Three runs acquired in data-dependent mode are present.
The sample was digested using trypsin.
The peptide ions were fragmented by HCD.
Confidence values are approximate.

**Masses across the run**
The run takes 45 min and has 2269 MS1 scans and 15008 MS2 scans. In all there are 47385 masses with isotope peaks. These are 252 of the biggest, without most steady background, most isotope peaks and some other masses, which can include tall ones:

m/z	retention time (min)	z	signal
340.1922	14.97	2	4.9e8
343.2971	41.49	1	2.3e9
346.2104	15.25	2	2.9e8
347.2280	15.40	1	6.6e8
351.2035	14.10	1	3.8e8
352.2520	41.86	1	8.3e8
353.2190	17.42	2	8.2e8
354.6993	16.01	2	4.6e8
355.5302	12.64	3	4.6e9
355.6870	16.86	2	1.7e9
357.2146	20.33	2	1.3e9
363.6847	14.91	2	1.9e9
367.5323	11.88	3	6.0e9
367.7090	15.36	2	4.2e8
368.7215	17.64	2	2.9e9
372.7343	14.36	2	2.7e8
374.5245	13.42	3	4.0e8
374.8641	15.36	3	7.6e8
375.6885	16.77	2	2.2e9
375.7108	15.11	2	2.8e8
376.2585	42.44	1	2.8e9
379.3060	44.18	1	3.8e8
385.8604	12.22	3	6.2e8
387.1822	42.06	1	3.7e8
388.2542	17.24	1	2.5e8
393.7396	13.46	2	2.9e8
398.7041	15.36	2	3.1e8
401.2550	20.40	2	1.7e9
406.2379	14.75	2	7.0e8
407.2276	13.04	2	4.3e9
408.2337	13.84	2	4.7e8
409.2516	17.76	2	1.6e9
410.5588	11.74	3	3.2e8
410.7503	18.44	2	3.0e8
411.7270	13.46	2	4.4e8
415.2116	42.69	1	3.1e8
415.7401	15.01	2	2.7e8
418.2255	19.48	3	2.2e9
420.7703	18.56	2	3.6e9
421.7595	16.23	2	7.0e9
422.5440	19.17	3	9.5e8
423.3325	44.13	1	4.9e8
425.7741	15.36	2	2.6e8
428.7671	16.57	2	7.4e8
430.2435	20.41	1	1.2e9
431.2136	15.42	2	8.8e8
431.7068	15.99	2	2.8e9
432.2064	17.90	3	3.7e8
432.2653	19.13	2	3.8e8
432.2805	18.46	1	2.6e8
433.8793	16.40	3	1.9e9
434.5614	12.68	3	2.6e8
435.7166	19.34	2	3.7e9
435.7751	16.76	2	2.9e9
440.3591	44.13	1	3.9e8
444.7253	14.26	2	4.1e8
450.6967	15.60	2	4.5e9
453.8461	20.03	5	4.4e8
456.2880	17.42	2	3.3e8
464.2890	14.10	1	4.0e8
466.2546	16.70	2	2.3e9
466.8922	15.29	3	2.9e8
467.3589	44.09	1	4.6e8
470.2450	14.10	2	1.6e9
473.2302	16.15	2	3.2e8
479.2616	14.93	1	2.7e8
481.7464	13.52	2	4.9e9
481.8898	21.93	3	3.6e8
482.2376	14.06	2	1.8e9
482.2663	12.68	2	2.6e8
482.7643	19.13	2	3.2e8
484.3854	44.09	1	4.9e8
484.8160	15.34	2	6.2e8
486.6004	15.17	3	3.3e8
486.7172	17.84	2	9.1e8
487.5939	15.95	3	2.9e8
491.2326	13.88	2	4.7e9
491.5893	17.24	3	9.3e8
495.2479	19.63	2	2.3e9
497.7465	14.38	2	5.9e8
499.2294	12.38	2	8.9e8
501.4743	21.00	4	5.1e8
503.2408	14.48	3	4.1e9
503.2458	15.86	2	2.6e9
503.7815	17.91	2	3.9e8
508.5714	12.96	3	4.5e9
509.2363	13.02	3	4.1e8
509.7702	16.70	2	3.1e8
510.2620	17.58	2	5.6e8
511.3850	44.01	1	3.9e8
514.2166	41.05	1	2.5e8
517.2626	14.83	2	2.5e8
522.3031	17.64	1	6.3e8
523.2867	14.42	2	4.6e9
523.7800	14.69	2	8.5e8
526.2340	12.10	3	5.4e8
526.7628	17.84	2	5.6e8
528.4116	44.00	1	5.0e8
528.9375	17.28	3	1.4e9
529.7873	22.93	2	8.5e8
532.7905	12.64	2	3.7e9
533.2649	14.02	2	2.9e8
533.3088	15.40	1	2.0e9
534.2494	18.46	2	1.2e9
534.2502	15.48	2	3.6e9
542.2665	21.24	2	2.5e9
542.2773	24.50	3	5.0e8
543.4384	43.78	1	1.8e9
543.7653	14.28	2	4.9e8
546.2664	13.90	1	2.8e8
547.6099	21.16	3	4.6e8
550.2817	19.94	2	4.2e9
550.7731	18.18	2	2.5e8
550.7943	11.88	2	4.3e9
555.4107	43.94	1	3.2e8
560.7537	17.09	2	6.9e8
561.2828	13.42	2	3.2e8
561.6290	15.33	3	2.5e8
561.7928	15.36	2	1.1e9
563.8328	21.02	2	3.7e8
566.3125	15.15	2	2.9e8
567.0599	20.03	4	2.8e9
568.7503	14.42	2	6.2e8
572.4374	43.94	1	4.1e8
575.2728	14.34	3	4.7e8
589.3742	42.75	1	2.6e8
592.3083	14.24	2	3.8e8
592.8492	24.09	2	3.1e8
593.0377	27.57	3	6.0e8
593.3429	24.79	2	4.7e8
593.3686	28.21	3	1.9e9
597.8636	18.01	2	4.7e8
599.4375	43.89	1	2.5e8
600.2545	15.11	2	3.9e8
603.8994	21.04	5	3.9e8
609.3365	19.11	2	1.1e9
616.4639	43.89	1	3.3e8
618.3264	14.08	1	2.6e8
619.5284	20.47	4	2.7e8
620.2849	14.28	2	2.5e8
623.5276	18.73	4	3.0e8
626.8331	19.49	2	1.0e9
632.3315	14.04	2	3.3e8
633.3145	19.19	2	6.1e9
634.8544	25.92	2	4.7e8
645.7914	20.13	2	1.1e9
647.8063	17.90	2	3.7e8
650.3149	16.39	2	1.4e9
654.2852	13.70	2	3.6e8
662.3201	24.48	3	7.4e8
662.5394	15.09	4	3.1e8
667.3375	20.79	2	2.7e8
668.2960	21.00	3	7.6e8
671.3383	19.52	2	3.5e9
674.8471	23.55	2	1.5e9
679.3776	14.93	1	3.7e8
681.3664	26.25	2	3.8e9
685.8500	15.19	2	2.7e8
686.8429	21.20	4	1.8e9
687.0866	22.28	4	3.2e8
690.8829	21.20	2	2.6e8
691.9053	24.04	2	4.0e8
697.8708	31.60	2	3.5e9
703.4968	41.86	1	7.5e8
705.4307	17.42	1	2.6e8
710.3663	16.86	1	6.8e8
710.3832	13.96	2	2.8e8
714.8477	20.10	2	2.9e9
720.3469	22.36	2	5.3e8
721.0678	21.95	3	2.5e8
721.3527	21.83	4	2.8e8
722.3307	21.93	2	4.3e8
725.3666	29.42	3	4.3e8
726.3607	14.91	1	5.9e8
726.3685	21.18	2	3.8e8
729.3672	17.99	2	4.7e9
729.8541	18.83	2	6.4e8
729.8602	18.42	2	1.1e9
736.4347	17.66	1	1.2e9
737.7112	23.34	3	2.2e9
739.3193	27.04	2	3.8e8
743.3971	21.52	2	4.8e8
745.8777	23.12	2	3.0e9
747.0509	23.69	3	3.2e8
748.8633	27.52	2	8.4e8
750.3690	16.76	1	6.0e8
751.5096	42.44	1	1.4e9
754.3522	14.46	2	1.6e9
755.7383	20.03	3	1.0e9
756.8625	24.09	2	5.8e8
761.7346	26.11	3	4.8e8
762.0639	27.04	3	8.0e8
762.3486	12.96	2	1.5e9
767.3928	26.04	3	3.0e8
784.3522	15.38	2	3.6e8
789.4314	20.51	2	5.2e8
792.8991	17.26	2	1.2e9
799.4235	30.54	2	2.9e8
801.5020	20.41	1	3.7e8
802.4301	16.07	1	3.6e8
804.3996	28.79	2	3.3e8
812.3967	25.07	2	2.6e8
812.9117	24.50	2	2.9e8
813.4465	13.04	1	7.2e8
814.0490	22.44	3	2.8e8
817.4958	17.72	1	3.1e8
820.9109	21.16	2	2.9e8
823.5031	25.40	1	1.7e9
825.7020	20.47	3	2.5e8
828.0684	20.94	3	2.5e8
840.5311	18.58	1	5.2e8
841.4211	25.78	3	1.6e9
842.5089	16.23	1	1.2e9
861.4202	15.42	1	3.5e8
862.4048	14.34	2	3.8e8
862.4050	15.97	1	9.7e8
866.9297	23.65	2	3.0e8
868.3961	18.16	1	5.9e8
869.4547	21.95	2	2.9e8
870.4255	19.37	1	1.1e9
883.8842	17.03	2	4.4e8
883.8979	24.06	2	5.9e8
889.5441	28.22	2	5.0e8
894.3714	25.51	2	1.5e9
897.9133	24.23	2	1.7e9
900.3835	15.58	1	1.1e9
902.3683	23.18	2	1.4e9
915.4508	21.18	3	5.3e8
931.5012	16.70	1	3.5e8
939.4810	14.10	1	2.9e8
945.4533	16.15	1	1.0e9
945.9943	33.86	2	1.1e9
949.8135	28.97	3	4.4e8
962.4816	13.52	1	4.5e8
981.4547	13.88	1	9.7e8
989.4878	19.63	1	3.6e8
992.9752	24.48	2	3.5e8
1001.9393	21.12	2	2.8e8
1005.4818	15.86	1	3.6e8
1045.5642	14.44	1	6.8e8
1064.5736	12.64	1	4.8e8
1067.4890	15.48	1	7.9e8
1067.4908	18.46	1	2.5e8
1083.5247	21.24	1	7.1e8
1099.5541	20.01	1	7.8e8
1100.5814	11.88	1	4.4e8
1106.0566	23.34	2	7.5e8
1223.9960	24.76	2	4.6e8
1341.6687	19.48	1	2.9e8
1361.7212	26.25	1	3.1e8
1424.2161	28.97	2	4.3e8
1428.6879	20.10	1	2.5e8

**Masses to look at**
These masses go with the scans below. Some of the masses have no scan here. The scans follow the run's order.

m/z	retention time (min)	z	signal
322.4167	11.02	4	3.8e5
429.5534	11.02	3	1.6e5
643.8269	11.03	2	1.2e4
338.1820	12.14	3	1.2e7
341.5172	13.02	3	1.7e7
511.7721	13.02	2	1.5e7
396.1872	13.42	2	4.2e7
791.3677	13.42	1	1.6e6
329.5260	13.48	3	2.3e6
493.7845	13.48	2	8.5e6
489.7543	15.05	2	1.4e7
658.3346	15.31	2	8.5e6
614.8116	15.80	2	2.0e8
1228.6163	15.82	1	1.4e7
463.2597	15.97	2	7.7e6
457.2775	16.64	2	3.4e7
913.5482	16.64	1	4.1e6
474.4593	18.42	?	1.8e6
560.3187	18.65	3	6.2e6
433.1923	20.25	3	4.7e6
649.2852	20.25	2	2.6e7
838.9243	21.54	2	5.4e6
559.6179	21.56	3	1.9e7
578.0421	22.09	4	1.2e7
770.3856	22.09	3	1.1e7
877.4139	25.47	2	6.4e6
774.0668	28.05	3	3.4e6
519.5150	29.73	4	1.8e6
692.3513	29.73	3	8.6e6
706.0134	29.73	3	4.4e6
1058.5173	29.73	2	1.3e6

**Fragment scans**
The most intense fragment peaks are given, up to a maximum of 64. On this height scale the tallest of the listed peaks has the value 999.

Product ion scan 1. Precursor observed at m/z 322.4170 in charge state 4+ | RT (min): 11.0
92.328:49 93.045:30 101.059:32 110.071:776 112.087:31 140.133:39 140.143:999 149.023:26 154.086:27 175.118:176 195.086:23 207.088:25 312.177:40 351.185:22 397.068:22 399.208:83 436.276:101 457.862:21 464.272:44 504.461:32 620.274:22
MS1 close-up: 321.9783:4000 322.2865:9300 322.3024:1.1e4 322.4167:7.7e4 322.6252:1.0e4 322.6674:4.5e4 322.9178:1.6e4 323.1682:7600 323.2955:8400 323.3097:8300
Labelled peaks: 175.118: y1 | 312.177: y2 | 399.208: y3 | 351.185: b3 | 464.272: b4 | 436.276: a4 | 195.086: HG internal | 110.071: imm. H | 112.087: imm. R-NH3
Match: RHGLHTDASHR, 0.99

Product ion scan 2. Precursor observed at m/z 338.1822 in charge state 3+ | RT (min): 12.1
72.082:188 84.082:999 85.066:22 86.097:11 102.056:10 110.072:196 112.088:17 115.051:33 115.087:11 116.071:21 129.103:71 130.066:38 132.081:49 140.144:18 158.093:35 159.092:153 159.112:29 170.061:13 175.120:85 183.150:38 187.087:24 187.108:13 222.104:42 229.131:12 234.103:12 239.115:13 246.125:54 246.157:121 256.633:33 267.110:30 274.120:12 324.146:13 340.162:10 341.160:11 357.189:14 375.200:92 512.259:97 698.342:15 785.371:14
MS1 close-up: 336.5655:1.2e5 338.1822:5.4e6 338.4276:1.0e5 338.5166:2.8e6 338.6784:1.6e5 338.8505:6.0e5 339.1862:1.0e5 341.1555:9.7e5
Labelled peaks: 175.120: y1 | 246.157: y2 | 375.200: y3 | 512.259: y4 | 256.633: y4++ | 698.342: y5 | 785.371: y6 | 158.093: y1-NH3 | 229.131: y2-NH3 | 357.189: y3-H2O | 341.160: y5-NH3++ | 72.082: imm. V | 84.082: imm. K-NH3 | 102.056: imm. E | 110.072: imm. H | 112.088: imm. R-NH3 | 159.092: imm. W
Match: KVSWHEAR, 0.99

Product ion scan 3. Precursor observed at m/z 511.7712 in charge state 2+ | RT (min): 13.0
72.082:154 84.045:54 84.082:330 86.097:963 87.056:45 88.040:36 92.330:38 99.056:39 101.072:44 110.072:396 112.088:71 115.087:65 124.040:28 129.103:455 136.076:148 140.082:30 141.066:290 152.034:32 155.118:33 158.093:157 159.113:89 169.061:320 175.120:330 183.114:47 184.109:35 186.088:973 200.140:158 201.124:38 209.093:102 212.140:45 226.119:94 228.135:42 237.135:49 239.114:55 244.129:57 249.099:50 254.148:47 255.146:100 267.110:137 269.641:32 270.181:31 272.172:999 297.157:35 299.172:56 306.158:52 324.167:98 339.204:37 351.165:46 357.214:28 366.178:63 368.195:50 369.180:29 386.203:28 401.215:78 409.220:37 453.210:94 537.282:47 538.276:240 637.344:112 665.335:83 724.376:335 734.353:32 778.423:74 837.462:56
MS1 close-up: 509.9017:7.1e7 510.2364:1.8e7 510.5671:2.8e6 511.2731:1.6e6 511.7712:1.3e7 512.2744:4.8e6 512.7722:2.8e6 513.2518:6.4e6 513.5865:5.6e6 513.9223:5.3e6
Labelled peaks: 175.120: y1 | 272.172: y2 | 401.215: y3 | 538.276: y4 | 269.641: y4++ | 637.344: y5 | 724.376: y6 | 837.462: y7 | 186.088: b2 | 299.172: b3 | 386.203: b4 | 255.146: y2-NH3 | 169.061: b2-NH3 | 368.195: b4-H2O | 369.180: b4-NH3 | 734.353: b7-NH3 | 158.093: a2 | 183.114: IS-H2O internal | 200.140: NI-CO internal | 201.124: IS internal | 228.135: NI internal | 237.135: VH internal | 239.114: HE-CO internal | 249.099: HE-H2O internal | 267.110: HE internal | 306.158: SVH-H2O internal | 324.167: SVH internal | 366.178: VHE internal | 453.210: SVHE internal | 72.082: imm. V | 84.045: imm. E-H2O | 86.097: imm. L/I | 87.056: imm. N | 110.072: imm. H | 112.088: imm. R-NH3
Match: ANISVHEPR, 0.99

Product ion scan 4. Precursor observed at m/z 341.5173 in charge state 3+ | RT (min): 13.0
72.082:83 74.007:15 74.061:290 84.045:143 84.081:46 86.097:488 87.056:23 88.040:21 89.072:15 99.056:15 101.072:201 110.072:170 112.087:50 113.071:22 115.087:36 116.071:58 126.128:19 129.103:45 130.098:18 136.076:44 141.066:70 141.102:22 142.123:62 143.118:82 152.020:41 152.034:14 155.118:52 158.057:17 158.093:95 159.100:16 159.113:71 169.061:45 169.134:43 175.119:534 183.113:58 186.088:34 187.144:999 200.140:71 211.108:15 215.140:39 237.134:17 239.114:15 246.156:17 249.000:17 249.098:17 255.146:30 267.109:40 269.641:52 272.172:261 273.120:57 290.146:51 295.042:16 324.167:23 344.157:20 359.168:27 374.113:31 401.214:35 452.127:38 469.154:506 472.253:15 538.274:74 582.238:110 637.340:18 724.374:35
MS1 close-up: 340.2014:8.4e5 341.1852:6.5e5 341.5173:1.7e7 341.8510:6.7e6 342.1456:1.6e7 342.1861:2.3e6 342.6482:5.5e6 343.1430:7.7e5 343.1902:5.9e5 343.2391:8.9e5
Same neutral mass as scan 3, in a different charge state and at about the same time. Shared peaks include scan 3's b2, y1, y2, y3, y4, y4++, y5 and y6.
Labelled peaks: 175.119: y1 | 272.172: y2 | 401.214: y3 | 538.274: y4 | 269.641: y4++ | 637.340: y5 | 724.374: y6 | 186.088: b2 | 255.146: y2-NH3 | 169.061: b2-NH3 | 158.093: a2 | 324.167: SVH internal | 72.082: imm. V | 84.045: imm. E-H2O | 86.097: imm. L/I | 87.056: imm. N | 110.072: imm. H | 112.087: imm. R-NH3
Match: ANISVHEPR, 0.99

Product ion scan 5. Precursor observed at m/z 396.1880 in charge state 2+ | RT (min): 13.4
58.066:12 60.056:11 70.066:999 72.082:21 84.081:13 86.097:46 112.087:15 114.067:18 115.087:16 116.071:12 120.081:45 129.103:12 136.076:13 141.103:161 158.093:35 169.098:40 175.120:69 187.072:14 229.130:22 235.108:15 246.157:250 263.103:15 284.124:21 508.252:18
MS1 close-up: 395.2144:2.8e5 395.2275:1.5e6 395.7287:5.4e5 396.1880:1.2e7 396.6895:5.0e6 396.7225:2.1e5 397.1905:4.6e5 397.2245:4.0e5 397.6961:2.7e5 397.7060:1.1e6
Labelled peaks: 175.120: y1 | 246.157: y2 | 508.252: y4 | 169.098: b2 | 284.124: b3 | 158.093: y1-NH3 | 229.130: y2-NH3 | 141.103: a2 | 187.072: AD internal | 235.108: DF-CO internal | 263.103: DF internal | 70.066: imm. P | 112.087: imm. R-NH3 | 120.081: imm. F
Match: PADFDAR, 0.85

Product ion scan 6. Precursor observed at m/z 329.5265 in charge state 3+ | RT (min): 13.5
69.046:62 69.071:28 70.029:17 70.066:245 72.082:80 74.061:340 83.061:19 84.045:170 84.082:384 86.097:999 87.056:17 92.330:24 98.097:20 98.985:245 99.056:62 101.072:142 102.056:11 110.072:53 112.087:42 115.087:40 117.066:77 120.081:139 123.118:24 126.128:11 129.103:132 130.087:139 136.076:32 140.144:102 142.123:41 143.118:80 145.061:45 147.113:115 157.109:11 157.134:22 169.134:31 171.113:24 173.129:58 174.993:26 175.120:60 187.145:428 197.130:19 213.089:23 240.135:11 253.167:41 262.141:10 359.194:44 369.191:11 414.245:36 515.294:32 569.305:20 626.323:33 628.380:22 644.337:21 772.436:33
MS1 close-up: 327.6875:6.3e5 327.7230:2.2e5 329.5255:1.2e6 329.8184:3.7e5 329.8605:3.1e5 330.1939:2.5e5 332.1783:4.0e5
Labelled peaks: 147.113: y1 | 74.061: y1++ | 262.141: y2 | 515.294: y4 | 772.436: y7 | 359.194: b4 | 628.380: b6 | 129.103: y1-H2O | 130.087: y1-NH3 | 197.130: b2-H2O | 187.145: a2 | 117.066: GS-CO internal | 143.118: LG-CO internal | 145.061: GS internal | 171.113: LG internal | 213.089: PD internal | 369.191: RPD internal | 414.245: GSLR internal | 70.066: imm. P | 84.082: imm. K-NH3 | 86.097: imm. L/I | 112.087: imm. R-NH3
Match: TLGSLRPDK, 0.99

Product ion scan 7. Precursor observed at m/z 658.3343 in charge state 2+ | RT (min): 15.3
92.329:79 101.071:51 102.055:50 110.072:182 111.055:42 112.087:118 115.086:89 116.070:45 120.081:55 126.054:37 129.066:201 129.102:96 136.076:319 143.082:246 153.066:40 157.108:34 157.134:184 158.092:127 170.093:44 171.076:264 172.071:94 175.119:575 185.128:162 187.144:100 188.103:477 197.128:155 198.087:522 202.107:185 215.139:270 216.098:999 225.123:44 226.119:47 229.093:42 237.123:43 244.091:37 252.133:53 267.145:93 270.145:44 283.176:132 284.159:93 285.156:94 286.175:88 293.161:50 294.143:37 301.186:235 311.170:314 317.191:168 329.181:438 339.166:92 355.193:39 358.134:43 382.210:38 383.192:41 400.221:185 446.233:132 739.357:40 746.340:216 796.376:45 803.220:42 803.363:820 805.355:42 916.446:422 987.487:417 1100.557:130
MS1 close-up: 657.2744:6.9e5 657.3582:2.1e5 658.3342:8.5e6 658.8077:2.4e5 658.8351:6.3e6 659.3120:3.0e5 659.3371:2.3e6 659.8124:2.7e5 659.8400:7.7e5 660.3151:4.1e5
Labelled peaks: 175.119: y1 | 317.191: y3 | 446.233: y4 | 746.340: y7 | 803.363: y8 | 916.446: y9 | 987.487: y10 | 1100.557: y11 | 216.098: b2 | 329.181: b3 | 400.221: b4 | 157.108: y1-H2O | 158.092: y1-NH3 | 198.087: b2-H2O | 311.170: b3-H2O | 382.210: b4-H2O | 383.192: b4-NH3 | 188.103: a2 | 301.186: a3 | 115.086: AA-CO internal | 143.082: AA internal | 157.134: LA-CO internal | 172.071: GN internal | 185.128: LA internal | 187.144: TL-CO internal | 197.128: TL-H2O internal | 215.139: TL internal | 229.093: GGN internal | 244.091: NE internal | 286.175: TLA internal | 358.134: GGNE internal | 102.055: imm. E | 112.087: imm. R-NH3
Match: NTLAIGGNEEAAR, 0.99

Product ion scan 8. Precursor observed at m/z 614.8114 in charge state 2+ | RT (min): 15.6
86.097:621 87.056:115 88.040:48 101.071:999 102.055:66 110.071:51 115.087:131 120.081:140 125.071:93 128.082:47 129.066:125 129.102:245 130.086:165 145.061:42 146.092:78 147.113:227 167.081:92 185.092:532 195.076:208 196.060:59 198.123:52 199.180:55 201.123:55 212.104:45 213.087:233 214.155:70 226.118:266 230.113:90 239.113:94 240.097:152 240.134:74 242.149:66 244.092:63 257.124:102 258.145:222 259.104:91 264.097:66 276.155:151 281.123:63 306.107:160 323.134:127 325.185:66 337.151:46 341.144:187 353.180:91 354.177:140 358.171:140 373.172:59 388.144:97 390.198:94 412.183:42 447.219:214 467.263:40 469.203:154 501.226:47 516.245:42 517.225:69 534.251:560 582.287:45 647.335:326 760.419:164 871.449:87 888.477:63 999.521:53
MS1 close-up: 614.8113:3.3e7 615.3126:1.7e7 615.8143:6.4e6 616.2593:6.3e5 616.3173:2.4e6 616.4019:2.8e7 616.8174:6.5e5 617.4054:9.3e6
Labelled peaks: 147.113: y1 | 276.155: y2 | 390.198: y3 | 447.219: y4 | 534.251: y5 | 647.335: y6 | 760.419: y7 | 888.477: y8 | 213.087: b2 | 341.144: b3 | 469.203: b4 | 582.287: b5 | 129.102: y1-H2O | 130.086: y1-NH3 | 258.145: y2-H2O | 373.172: y3-NH3 | 516.245: y5-H2O | 517.225: y5-NH3 | 871.449: y8-NH3 | 195.076: b2-H2O | 323.134: b3-H2O | 88.040: a1 | 185.092: a2 | 145.061: SG internal | 198.123: PQ-CO internal | 201.123: IS internal | 214.155: QI-CO internal | 226.118: PQ internal | 242.149: QI internal | 244.092: NE internal | 257.124: QQ internal | 259.104: SGN internal | 354.177: PQQ internal | 388.144: SGNE internal | 467.263: PQQI internal | 86.097: imm. L/I | 87.056: imm. N | 101.071: imm. Q | 102.055: imm. E
Match: DPQQIISGNEK, 0.99

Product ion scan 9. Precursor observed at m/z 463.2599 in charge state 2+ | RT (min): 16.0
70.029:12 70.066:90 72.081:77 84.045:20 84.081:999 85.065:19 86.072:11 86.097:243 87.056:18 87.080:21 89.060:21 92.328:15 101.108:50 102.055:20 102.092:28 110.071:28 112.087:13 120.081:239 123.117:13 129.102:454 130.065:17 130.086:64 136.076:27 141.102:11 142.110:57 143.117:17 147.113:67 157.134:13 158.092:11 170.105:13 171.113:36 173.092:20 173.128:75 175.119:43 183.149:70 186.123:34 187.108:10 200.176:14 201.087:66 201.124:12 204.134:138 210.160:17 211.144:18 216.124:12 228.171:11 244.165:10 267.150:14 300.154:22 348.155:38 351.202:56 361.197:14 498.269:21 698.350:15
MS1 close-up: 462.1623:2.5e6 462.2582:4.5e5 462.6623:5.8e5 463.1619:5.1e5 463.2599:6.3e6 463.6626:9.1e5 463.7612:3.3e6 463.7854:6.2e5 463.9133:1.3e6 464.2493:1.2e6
Labelled peaks: 147.113: y1 | 204.134: y2 | 351.202: y3 | 498.269: y4 | 698.350: y6 | 228.171: b2 | 129.102: y1-H2O | 130.086: y1-NH3 | 186.123: y2-H2O | 187.108: y2-NH3 | 210.160: b2-H2O | 211.144: b2-NH3 | 101.108: a1 | 200.176: a2 | 300.154: VAE internal | 348.155: AEF internal | 72.081: imm. V | 84.045: imm. E-H2O | 84.081: imm. K-NH3 | 102.055: imm. E | 120.081: imm. F
Match: KVAEFFGK, 0.99

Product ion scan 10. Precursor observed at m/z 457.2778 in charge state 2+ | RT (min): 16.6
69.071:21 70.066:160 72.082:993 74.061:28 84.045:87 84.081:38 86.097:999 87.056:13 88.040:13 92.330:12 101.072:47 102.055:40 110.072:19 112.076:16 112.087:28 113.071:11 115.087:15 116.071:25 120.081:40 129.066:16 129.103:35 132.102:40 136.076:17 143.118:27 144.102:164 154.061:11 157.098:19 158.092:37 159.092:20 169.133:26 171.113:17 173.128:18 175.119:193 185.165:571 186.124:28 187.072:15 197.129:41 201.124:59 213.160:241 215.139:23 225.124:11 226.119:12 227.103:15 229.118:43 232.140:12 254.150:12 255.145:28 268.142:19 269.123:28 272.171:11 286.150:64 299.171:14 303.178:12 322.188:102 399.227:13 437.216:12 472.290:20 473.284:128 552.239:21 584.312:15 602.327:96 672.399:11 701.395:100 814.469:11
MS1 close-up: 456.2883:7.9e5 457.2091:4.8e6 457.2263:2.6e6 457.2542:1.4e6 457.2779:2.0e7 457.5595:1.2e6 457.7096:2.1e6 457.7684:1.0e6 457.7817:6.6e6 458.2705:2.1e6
Labelled peaks: 175.119: y1 | 303.178: y2 | 473.284: y4 | 602.327: y5 | 701.395: y6 | 213.160: b2 | 158.092: y1-NH3 | 286.150: y2-NH3 | 584.312: y5-H2O | 185.165: a2 | 143.118: GL-CO internal | 171.113: GL internal | 187.072: EG internal | 201.124: VE-CO internal | 229.118: VE internal | 299.171: GLQ internal | 399.227: LVEG internal | 72.082: imm. V | 84.045: imm. E-H2O | 86.097: imm. L/I | 101.072: imm. Q | 102.055: imm. E | 112.087: imm. R-NH3
Match: VLVEGLQR, 0.99

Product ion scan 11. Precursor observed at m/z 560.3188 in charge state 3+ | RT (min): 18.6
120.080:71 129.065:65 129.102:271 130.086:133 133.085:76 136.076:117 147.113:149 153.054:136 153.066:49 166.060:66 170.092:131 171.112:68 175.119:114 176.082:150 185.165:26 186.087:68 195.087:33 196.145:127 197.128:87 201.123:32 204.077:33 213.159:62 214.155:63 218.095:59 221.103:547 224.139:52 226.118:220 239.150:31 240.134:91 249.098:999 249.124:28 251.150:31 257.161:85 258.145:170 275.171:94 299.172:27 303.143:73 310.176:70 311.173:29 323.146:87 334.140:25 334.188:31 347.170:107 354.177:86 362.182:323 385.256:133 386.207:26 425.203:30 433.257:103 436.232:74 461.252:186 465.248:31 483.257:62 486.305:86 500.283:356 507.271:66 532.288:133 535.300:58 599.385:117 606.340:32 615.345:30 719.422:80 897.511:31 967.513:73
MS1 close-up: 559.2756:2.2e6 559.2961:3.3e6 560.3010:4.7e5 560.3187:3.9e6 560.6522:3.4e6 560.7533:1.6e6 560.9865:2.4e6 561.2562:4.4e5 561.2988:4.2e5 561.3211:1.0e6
Labelled peaks: 147.113: y1 | 275.171: y2 | 500.283: y4 | 897.511: y8 | 249.098: b2 | 362.182: b3 | 461.252: b4 | 532.288: b5 | 967.513: b9 | 129.102: y1-H2O | 130.086: y1-NH3 | 257.161: y2-H2O | 258.145: y2-NH3 | 386.207: y3-NH3 | 483.257: y4-NH3 | 221.103: a2 | 334.188: a3 | 433.257: a4 | 171.112: VA internal | 185.165: LV-CO internal | 186.087: GQ internal | 195.087: HG internal | 197.128: VP internal | 213.159: LV internal | 226.118: PQ internal | 251.150: HL internal | 299.172: GQI internal | 323.146: HGQ internal | 354.177: PQQ internal | 436.232: LHGQ internal
Match: (-17.03)-QHLVALHGQIVPQQK, 0.99

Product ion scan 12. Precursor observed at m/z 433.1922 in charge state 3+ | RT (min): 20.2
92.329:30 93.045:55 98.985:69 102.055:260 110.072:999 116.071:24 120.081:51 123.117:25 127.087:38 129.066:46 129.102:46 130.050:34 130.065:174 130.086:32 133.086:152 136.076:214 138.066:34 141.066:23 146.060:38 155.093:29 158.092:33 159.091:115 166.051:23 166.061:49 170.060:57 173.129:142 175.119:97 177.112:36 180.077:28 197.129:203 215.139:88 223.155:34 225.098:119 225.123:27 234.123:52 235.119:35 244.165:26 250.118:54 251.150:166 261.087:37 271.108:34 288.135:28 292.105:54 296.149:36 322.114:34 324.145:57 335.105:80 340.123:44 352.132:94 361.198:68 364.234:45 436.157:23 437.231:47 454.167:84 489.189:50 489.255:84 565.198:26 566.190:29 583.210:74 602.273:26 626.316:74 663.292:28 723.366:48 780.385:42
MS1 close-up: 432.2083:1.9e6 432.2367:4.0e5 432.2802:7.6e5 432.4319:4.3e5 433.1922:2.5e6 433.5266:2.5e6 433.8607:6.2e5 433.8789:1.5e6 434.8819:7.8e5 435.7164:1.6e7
Labelled peaks: 166.051: y1 | 352.132: y2 | 489.189: y3 | 602.273: y4 | 225.098: b2 | 340.123: b3 | 454.167: b4 | 583.210: b5 | 292.105: b5++ | 288.135: y2-CH4SO | 322.114: b3-H2O | 436.157: b4-H2O | 565.198: b5-H2O | 566.190: b5-NH3 | 364.234: LLH internal | 437.231: LHW internal | 102.055: imm. E | 110.072: imm. H | 159.091: imm. W
Match: HSDNELLHWM(+15.99), 0.90; or HSDNELLHW(+15.99)M, 0.05

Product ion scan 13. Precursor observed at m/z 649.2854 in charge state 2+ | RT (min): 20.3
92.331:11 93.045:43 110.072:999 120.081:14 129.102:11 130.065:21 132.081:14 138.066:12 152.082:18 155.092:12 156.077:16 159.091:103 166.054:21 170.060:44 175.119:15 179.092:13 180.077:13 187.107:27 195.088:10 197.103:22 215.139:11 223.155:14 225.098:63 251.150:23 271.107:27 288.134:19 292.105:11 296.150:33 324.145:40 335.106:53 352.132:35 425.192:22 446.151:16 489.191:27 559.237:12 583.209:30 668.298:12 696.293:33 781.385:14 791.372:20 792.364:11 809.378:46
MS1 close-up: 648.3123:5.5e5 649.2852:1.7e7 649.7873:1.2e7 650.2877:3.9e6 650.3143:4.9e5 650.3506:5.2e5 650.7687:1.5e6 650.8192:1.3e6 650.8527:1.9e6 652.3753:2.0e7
The same neutral mass as scan 12, in a different charge state and at about the same time. The peaks in common include scan 12's b2, b5, b5++, y1, y2 and y3.
Labelled peaks: 166.054: y1 | 352.132: y2 | 489.191: y3 | 225.098: b2 | 583.209: b5 | 292.105: b5++ | 696.293: b6 | 809.378: b7 | 288.134: y2-CH4SO | 425.192: y3-CH4SO | 791.372: b7-H2O | 197.103: a2 | 668.298: a6 | 781.385: a7 | 223.155: LH-CO internal | 251.150: LH internal | 296.150: HW-CO internal | 324.145: HW internal | 446.151: SDNE internal | 110.072: imm. H | 159.091: imm. W
Match: HSDNELLHWM(+15.99), 0.85; or HSDNELLHW(+15.99)M, 0.15

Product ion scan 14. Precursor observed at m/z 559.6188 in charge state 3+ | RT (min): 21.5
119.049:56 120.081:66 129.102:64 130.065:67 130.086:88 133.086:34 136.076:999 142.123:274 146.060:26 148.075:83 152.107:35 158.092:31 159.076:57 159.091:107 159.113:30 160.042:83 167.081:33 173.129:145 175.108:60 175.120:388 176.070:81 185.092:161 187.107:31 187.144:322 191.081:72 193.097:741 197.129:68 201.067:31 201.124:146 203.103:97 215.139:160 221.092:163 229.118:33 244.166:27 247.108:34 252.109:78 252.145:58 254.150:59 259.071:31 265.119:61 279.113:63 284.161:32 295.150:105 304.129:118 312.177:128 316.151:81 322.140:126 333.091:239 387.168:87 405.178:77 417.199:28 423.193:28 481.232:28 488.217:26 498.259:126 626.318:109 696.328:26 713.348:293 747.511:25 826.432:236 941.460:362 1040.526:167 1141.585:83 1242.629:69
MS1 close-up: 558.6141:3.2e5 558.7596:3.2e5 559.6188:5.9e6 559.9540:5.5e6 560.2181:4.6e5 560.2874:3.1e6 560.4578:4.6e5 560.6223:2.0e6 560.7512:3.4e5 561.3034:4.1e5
Labelled peaks: 175.120: y1 | 312.177: y2 | 498.259: y3 | 626.318: y4 | 713.348: y5 | 826.432: y6 | 941.460: y7 | 1040.526: y8 | 1141.585: y9 | 1242.629: y10 | 215.139: b2 | 158.092: y1-NH3 | 295.150: y2-NH3 | 481.232: y3-NH3 | 696.328: y5-NH3 | 197.129: b2-H2O | 254.150: b3-H2O | 187.144: a2 | 244.166: a3 | 159.076: TG internal | 173.129: TV-CO internal | 175.108: TT-CO internal | 185.092: TT-H2O internal | 193.097: GY-CO internal | 201.124: TV internal | 203.103: TT internal | 221.092: GY internal | 229.118: DI internal | 247.108: YT-H2O internal | 265.119: YT internal | 304.129: TGY-H2O internal | 316.151: TVD internal | 322.140: TGY internal | 417.199: TTVD internal | 136.076: imm. Y | 159.091: imm. W
Match: ITGYTTVDISQWHR, 0.99

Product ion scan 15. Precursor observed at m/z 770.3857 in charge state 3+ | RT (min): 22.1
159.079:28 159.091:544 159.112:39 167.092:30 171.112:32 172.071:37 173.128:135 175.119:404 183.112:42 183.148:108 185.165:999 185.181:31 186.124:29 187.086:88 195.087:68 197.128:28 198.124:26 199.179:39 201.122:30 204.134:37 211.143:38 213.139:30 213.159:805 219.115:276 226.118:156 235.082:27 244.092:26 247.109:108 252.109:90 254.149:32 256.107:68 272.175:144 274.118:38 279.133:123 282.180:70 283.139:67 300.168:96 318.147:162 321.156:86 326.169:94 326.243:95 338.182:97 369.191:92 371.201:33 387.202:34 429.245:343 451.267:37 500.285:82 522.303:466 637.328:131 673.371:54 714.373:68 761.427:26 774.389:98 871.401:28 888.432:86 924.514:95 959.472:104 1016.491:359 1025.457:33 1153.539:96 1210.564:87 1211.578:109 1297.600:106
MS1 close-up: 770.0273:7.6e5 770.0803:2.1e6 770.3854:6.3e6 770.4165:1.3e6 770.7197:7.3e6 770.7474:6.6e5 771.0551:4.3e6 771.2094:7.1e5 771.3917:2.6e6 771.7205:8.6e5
Labelled peaks: 175.119: y1 | 338.182: y2 | 451.267: y3 | 522.303: y4 | 637.328: y5 | 774.389: y6 | 888.432: y7 | 959.472: y8 | 1016.491: y9 | 1153.539: y10 | 1210.564: y11 | 1297.600: y12 | 213.159: b2 | 326.243: b3 | 321.156: y2-NH3 | 871.401: y7-NH3 | 185.165: a2 | 167.092: GH-CO internal | 171.112: LG internal | 172.071: GN internal | 173.128: SL-CO internal | 183.112: SL-H2O internal | 195.087: GH internal | 201.122: SL internal | 244.092: NE internal | 252.109: NH internal | 256.107: WS-H2O internal | 272.175: IW-CO internal | 274.118: WS internal | 300.168: IW internal | 369.191: IWS-H2O internal | 387.202: IWS internal | 500.285: IIWS internal | 159.091: imm. W | 1211.578: y11 isotope
Match: VIIWSLGNESGHGANHDALYR, 0.99

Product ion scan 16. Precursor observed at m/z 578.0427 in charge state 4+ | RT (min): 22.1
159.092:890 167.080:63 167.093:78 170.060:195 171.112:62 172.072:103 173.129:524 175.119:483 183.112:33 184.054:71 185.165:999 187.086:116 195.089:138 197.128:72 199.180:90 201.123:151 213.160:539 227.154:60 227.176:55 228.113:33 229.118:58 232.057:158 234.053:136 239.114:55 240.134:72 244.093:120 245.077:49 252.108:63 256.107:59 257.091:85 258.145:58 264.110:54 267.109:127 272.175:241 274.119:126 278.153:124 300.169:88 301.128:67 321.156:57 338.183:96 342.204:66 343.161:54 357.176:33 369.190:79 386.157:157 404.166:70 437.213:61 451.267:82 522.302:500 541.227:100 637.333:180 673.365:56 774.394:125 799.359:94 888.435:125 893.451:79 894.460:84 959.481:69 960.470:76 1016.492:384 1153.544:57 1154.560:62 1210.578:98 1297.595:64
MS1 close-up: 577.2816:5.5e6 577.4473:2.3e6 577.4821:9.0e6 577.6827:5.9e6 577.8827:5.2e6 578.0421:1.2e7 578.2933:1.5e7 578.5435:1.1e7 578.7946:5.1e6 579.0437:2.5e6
Same neutral mass as scan 15, at another charge and at about the same time. Shared peaks include scan 15's y5, y6, y7, y8, y9, y10, y11 and y12.
Labelled peaks: 175.119: y1 | 338.183: y2 | 451.267: y3 | 522.302: y4 | 637.333: y5 | 774.394: y6 | 888.435: y7 | 959.481: y8 | 1016.492: y9 | 1153.544: y10 | 1210.578: y11 | 1297.595: y12 | 799.359: y15++ | 213.160: b2 | 321.156: y2-NH3 | 185.165: a2 | 167.093: GH-CO internal | 171.112: LG internal | 172.072: GN internal | 173.129: SL-CO internal | 183.112: SL-H2O internal | 195.089: GH internal | 199.180: II-CO internal | 201.123: SL internal | 227.176: II internal | 240.134: SLG-H2O internal | 244.093: NE internal | 252.108: NH internal | 256.107: WS-H2O internal | 258.145: SLG internal | 272.175: IW-CO internal | 274.119: WS internal | 300.169: IW internal | 437.213: HDAL internal | 159.092: imm. W
Match: VIIWSLGNESGHGANHDALYR, 0.99

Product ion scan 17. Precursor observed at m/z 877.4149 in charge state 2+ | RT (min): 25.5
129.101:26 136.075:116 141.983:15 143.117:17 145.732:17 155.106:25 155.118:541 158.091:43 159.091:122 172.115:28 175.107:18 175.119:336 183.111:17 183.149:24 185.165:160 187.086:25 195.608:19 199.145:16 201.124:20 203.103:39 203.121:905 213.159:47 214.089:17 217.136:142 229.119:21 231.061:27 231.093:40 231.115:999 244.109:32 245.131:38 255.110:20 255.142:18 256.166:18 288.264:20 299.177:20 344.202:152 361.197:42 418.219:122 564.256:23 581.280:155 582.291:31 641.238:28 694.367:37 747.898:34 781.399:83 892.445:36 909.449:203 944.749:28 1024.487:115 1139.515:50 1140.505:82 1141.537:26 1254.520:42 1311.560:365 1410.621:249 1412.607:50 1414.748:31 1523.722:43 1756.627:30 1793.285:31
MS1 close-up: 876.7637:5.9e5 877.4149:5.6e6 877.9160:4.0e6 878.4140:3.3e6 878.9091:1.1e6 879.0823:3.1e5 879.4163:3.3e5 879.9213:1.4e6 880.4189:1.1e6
Labelled peaks: 175.119: y1 | 361.197: y2 | 418.219: y3 | 581.280: y4 | 694.367: y5 | 781.399: y6 | 909.449: y7 | 1024.487: y8 | 1139.515: y9 | 1254.520: y10 | 1311.560: y11 | 1410.621: y12 | 1523.722: y13 | 231.115: b2 | 344.202: b3 | 158.091: y1-NH3 | 564.256: y4-NH3 | 892.445: y7-NH3 | 203.121: a2 | 183.111: SI-H2O internal | 185.165: IV-CO internal | 201.124: SI internal | 213.159: IV internal | 217.136: MI-CO internal | 231.061: DD internal | 244.109: GW internal | 245.131: MI internal | 136.075: imm. Y | 159.091: imm. W
Match: VMIVGDDDQSIYGWR, 0.99

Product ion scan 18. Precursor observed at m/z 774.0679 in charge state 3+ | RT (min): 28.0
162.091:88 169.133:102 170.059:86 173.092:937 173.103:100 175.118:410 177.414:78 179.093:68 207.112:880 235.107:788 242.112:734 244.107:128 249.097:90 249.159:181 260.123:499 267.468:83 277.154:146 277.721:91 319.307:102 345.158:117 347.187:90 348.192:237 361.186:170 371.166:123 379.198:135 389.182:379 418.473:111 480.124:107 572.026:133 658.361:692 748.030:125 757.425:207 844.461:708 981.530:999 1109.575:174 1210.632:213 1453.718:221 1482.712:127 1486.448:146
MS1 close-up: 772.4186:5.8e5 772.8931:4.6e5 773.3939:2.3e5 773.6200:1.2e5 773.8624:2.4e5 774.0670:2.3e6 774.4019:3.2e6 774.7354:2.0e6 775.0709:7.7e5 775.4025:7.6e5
Labelled peaks: 175.118: y1 | 658.361: y6 | 757.425: y7 | 844.461: y8 | 981.530: y9 | 1109.575: y10 | 1210.632: y11 | 1453.718: y13 | 173.092: b2 | 260.123: b3 | 242.112: b3-H2O | 389.182: b4-H2O | 207.112: SF-CO internal | 235.107: SF internal | 244.107: GW internal | 249.159: LY-CO internal | 277.154: LY internal | 348.192: SFL internal | 371.166: GAQN internal
Match: TASFLYALGWTQHSVGAQNIR, 0.99

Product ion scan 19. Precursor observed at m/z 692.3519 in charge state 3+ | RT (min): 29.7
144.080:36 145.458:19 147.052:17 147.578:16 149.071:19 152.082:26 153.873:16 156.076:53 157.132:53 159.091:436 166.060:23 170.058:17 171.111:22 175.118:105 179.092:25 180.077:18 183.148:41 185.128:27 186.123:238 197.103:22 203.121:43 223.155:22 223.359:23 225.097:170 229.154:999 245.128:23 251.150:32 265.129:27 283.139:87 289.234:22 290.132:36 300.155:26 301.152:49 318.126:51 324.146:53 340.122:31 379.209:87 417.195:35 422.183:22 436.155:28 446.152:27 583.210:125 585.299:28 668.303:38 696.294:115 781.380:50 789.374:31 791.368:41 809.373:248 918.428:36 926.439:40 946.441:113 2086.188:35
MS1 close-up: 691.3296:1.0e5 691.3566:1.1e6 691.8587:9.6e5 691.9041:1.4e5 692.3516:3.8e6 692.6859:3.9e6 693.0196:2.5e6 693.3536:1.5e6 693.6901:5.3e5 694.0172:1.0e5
Relative to scan 13, the neutral mass is about 777.48 Da heavier. Shared peaks include scan 13's b2, b5, b6 and b7.
Labelled peaks: 229.154: y2 | 225.097: b2 | 340.122: b3 | 583.210: b5 | 696.294: b6 | 809.373: b7 | 946.441: b8 | 436.155: b4-H2O | 791.368: b7-H2O | 197.103: a2 | 781.380: a7 | 157.132: AL-CO internal | 171.111: VA internal | 185.128: AL internal | 186.123: GK internal | 223.155: LH-CO internal | 251.150: LH internal | 290.132: WM-CO internal | 300.155: ALD internal | 301.152: DGK internal | 318.126: WM internal | 324.146: HW internal | 417.195: WMV internal | 446.152: SDNE internal | 159.091: imm. W
Match: HSDNELLHWMVALDGKPL, 0.90

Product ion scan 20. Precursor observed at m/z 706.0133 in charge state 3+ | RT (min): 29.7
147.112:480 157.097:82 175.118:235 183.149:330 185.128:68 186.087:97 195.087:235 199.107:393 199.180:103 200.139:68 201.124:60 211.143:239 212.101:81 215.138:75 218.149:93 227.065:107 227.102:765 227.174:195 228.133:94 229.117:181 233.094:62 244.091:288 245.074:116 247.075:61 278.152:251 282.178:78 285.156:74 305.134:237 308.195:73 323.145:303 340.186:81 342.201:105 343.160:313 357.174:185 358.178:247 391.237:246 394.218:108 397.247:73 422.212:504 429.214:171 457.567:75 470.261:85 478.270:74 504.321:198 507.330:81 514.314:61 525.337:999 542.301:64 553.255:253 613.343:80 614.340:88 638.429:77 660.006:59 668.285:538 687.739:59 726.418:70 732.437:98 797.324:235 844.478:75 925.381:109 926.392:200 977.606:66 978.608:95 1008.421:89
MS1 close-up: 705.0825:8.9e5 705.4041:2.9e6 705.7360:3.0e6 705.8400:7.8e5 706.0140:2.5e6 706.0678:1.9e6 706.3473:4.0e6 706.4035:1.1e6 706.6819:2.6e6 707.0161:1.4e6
Labelled peaks: 147.112: y1 | 278.152: y2 | 391.237: y3 | 504.321: y4 | 732.437: y6 | 195.087: b2 | 323.145: b3 | 422.212: b4 | 553.255: b5 | 668.285: b6 | 797.324: b7 | 925.381: b8 | 305.134: b3-H2O | 1008.421: b9-H2O | 394.218: a4 | 285.156: GQV internal | 342.201: DIL internal | 343.160: VQD internal | 357.174: QDI internal | 470.261: QDIL internal
Match: HGQVMDEQTMVQDILLMK, 0.99

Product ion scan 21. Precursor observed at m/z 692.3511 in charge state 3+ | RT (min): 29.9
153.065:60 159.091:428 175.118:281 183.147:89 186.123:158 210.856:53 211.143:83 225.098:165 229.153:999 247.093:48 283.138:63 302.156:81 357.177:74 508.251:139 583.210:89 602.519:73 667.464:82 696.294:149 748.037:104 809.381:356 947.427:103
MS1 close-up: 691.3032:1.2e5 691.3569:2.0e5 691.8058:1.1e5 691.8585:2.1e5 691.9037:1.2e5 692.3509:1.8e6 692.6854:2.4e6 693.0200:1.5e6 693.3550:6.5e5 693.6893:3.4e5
Same precursor as scan 19 and at about the same time. The peaks in common include scan 19's b2, b5, b6, b7 and y2.
Labelled peaks: 229.153: y2 | 225.098: b2 | 583.210: b5 | 696.294: b6 | 809.381: b7 | 211.143: y2-H2O | 186.123: GK internal | 357.177: NEL internal | 159.091: imm. W
Match: HSDNELLHWMVALDGKPL, 0.90

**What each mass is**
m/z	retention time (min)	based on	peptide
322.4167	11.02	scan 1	RHGLHTDASHR
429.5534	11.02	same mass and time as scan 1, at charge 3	RHGLHTDASHR
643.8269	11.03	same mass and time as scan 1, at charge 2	RHGLHTDASHR
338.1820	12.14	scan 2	KVSWHEAR
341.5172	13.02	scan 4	ANISVHEPR
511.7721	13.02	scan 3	ANISVHEPR
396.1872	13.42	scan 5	PADFDAR
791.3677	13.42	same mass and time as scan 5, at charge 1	PADFDAR
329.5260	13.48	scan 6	TLGSLRPDK
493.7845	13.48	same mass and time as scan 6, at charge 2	TLGSLRPDK
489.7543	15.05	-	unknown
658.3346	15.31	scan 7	NTLAIGGNEEAAR
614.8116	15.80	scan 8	DPQQIISGNEK
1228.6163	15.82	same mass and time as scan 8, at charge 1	DPQQIISGNEK
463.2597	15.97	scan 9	KVAEFFGK
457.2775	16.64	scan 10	VLVEGLQR
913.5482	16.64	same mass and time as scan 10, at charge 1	VLVEGLQR
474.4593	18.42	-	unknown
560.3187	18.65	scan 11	(-17.03)-QHLVALHGQIVPQQK
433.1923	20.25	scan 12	HSDNELLHWM(+15.99) (site uncertain)
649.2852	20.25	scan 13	HSDNELLHWM(+15.99) (site uncertain)
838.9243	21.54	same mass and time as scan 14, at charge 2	ITGYTTVDISQWHR
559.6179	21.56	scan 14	ITGYTTVDISQWHR
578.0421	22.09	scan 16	VIIWSLGNESGHGANHDALYR
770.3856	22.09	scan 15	VIIWSLGNESGHGANHDALYR
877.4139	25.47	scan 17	VMIVGDDDQSIYGWR
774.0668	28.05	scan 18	TASFLYALGWTQHSVGAQNIR
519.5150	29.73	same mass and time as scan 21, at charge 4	HSDNELLHWMVALDGKPL
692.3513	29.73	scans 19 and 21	HSDNELLHWMVALDGKPL
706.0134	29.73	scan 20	HGQVMDEQTMVQDILLMK
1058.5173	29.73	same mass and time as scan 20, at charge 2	HGQVMDEQTMVQDILLMK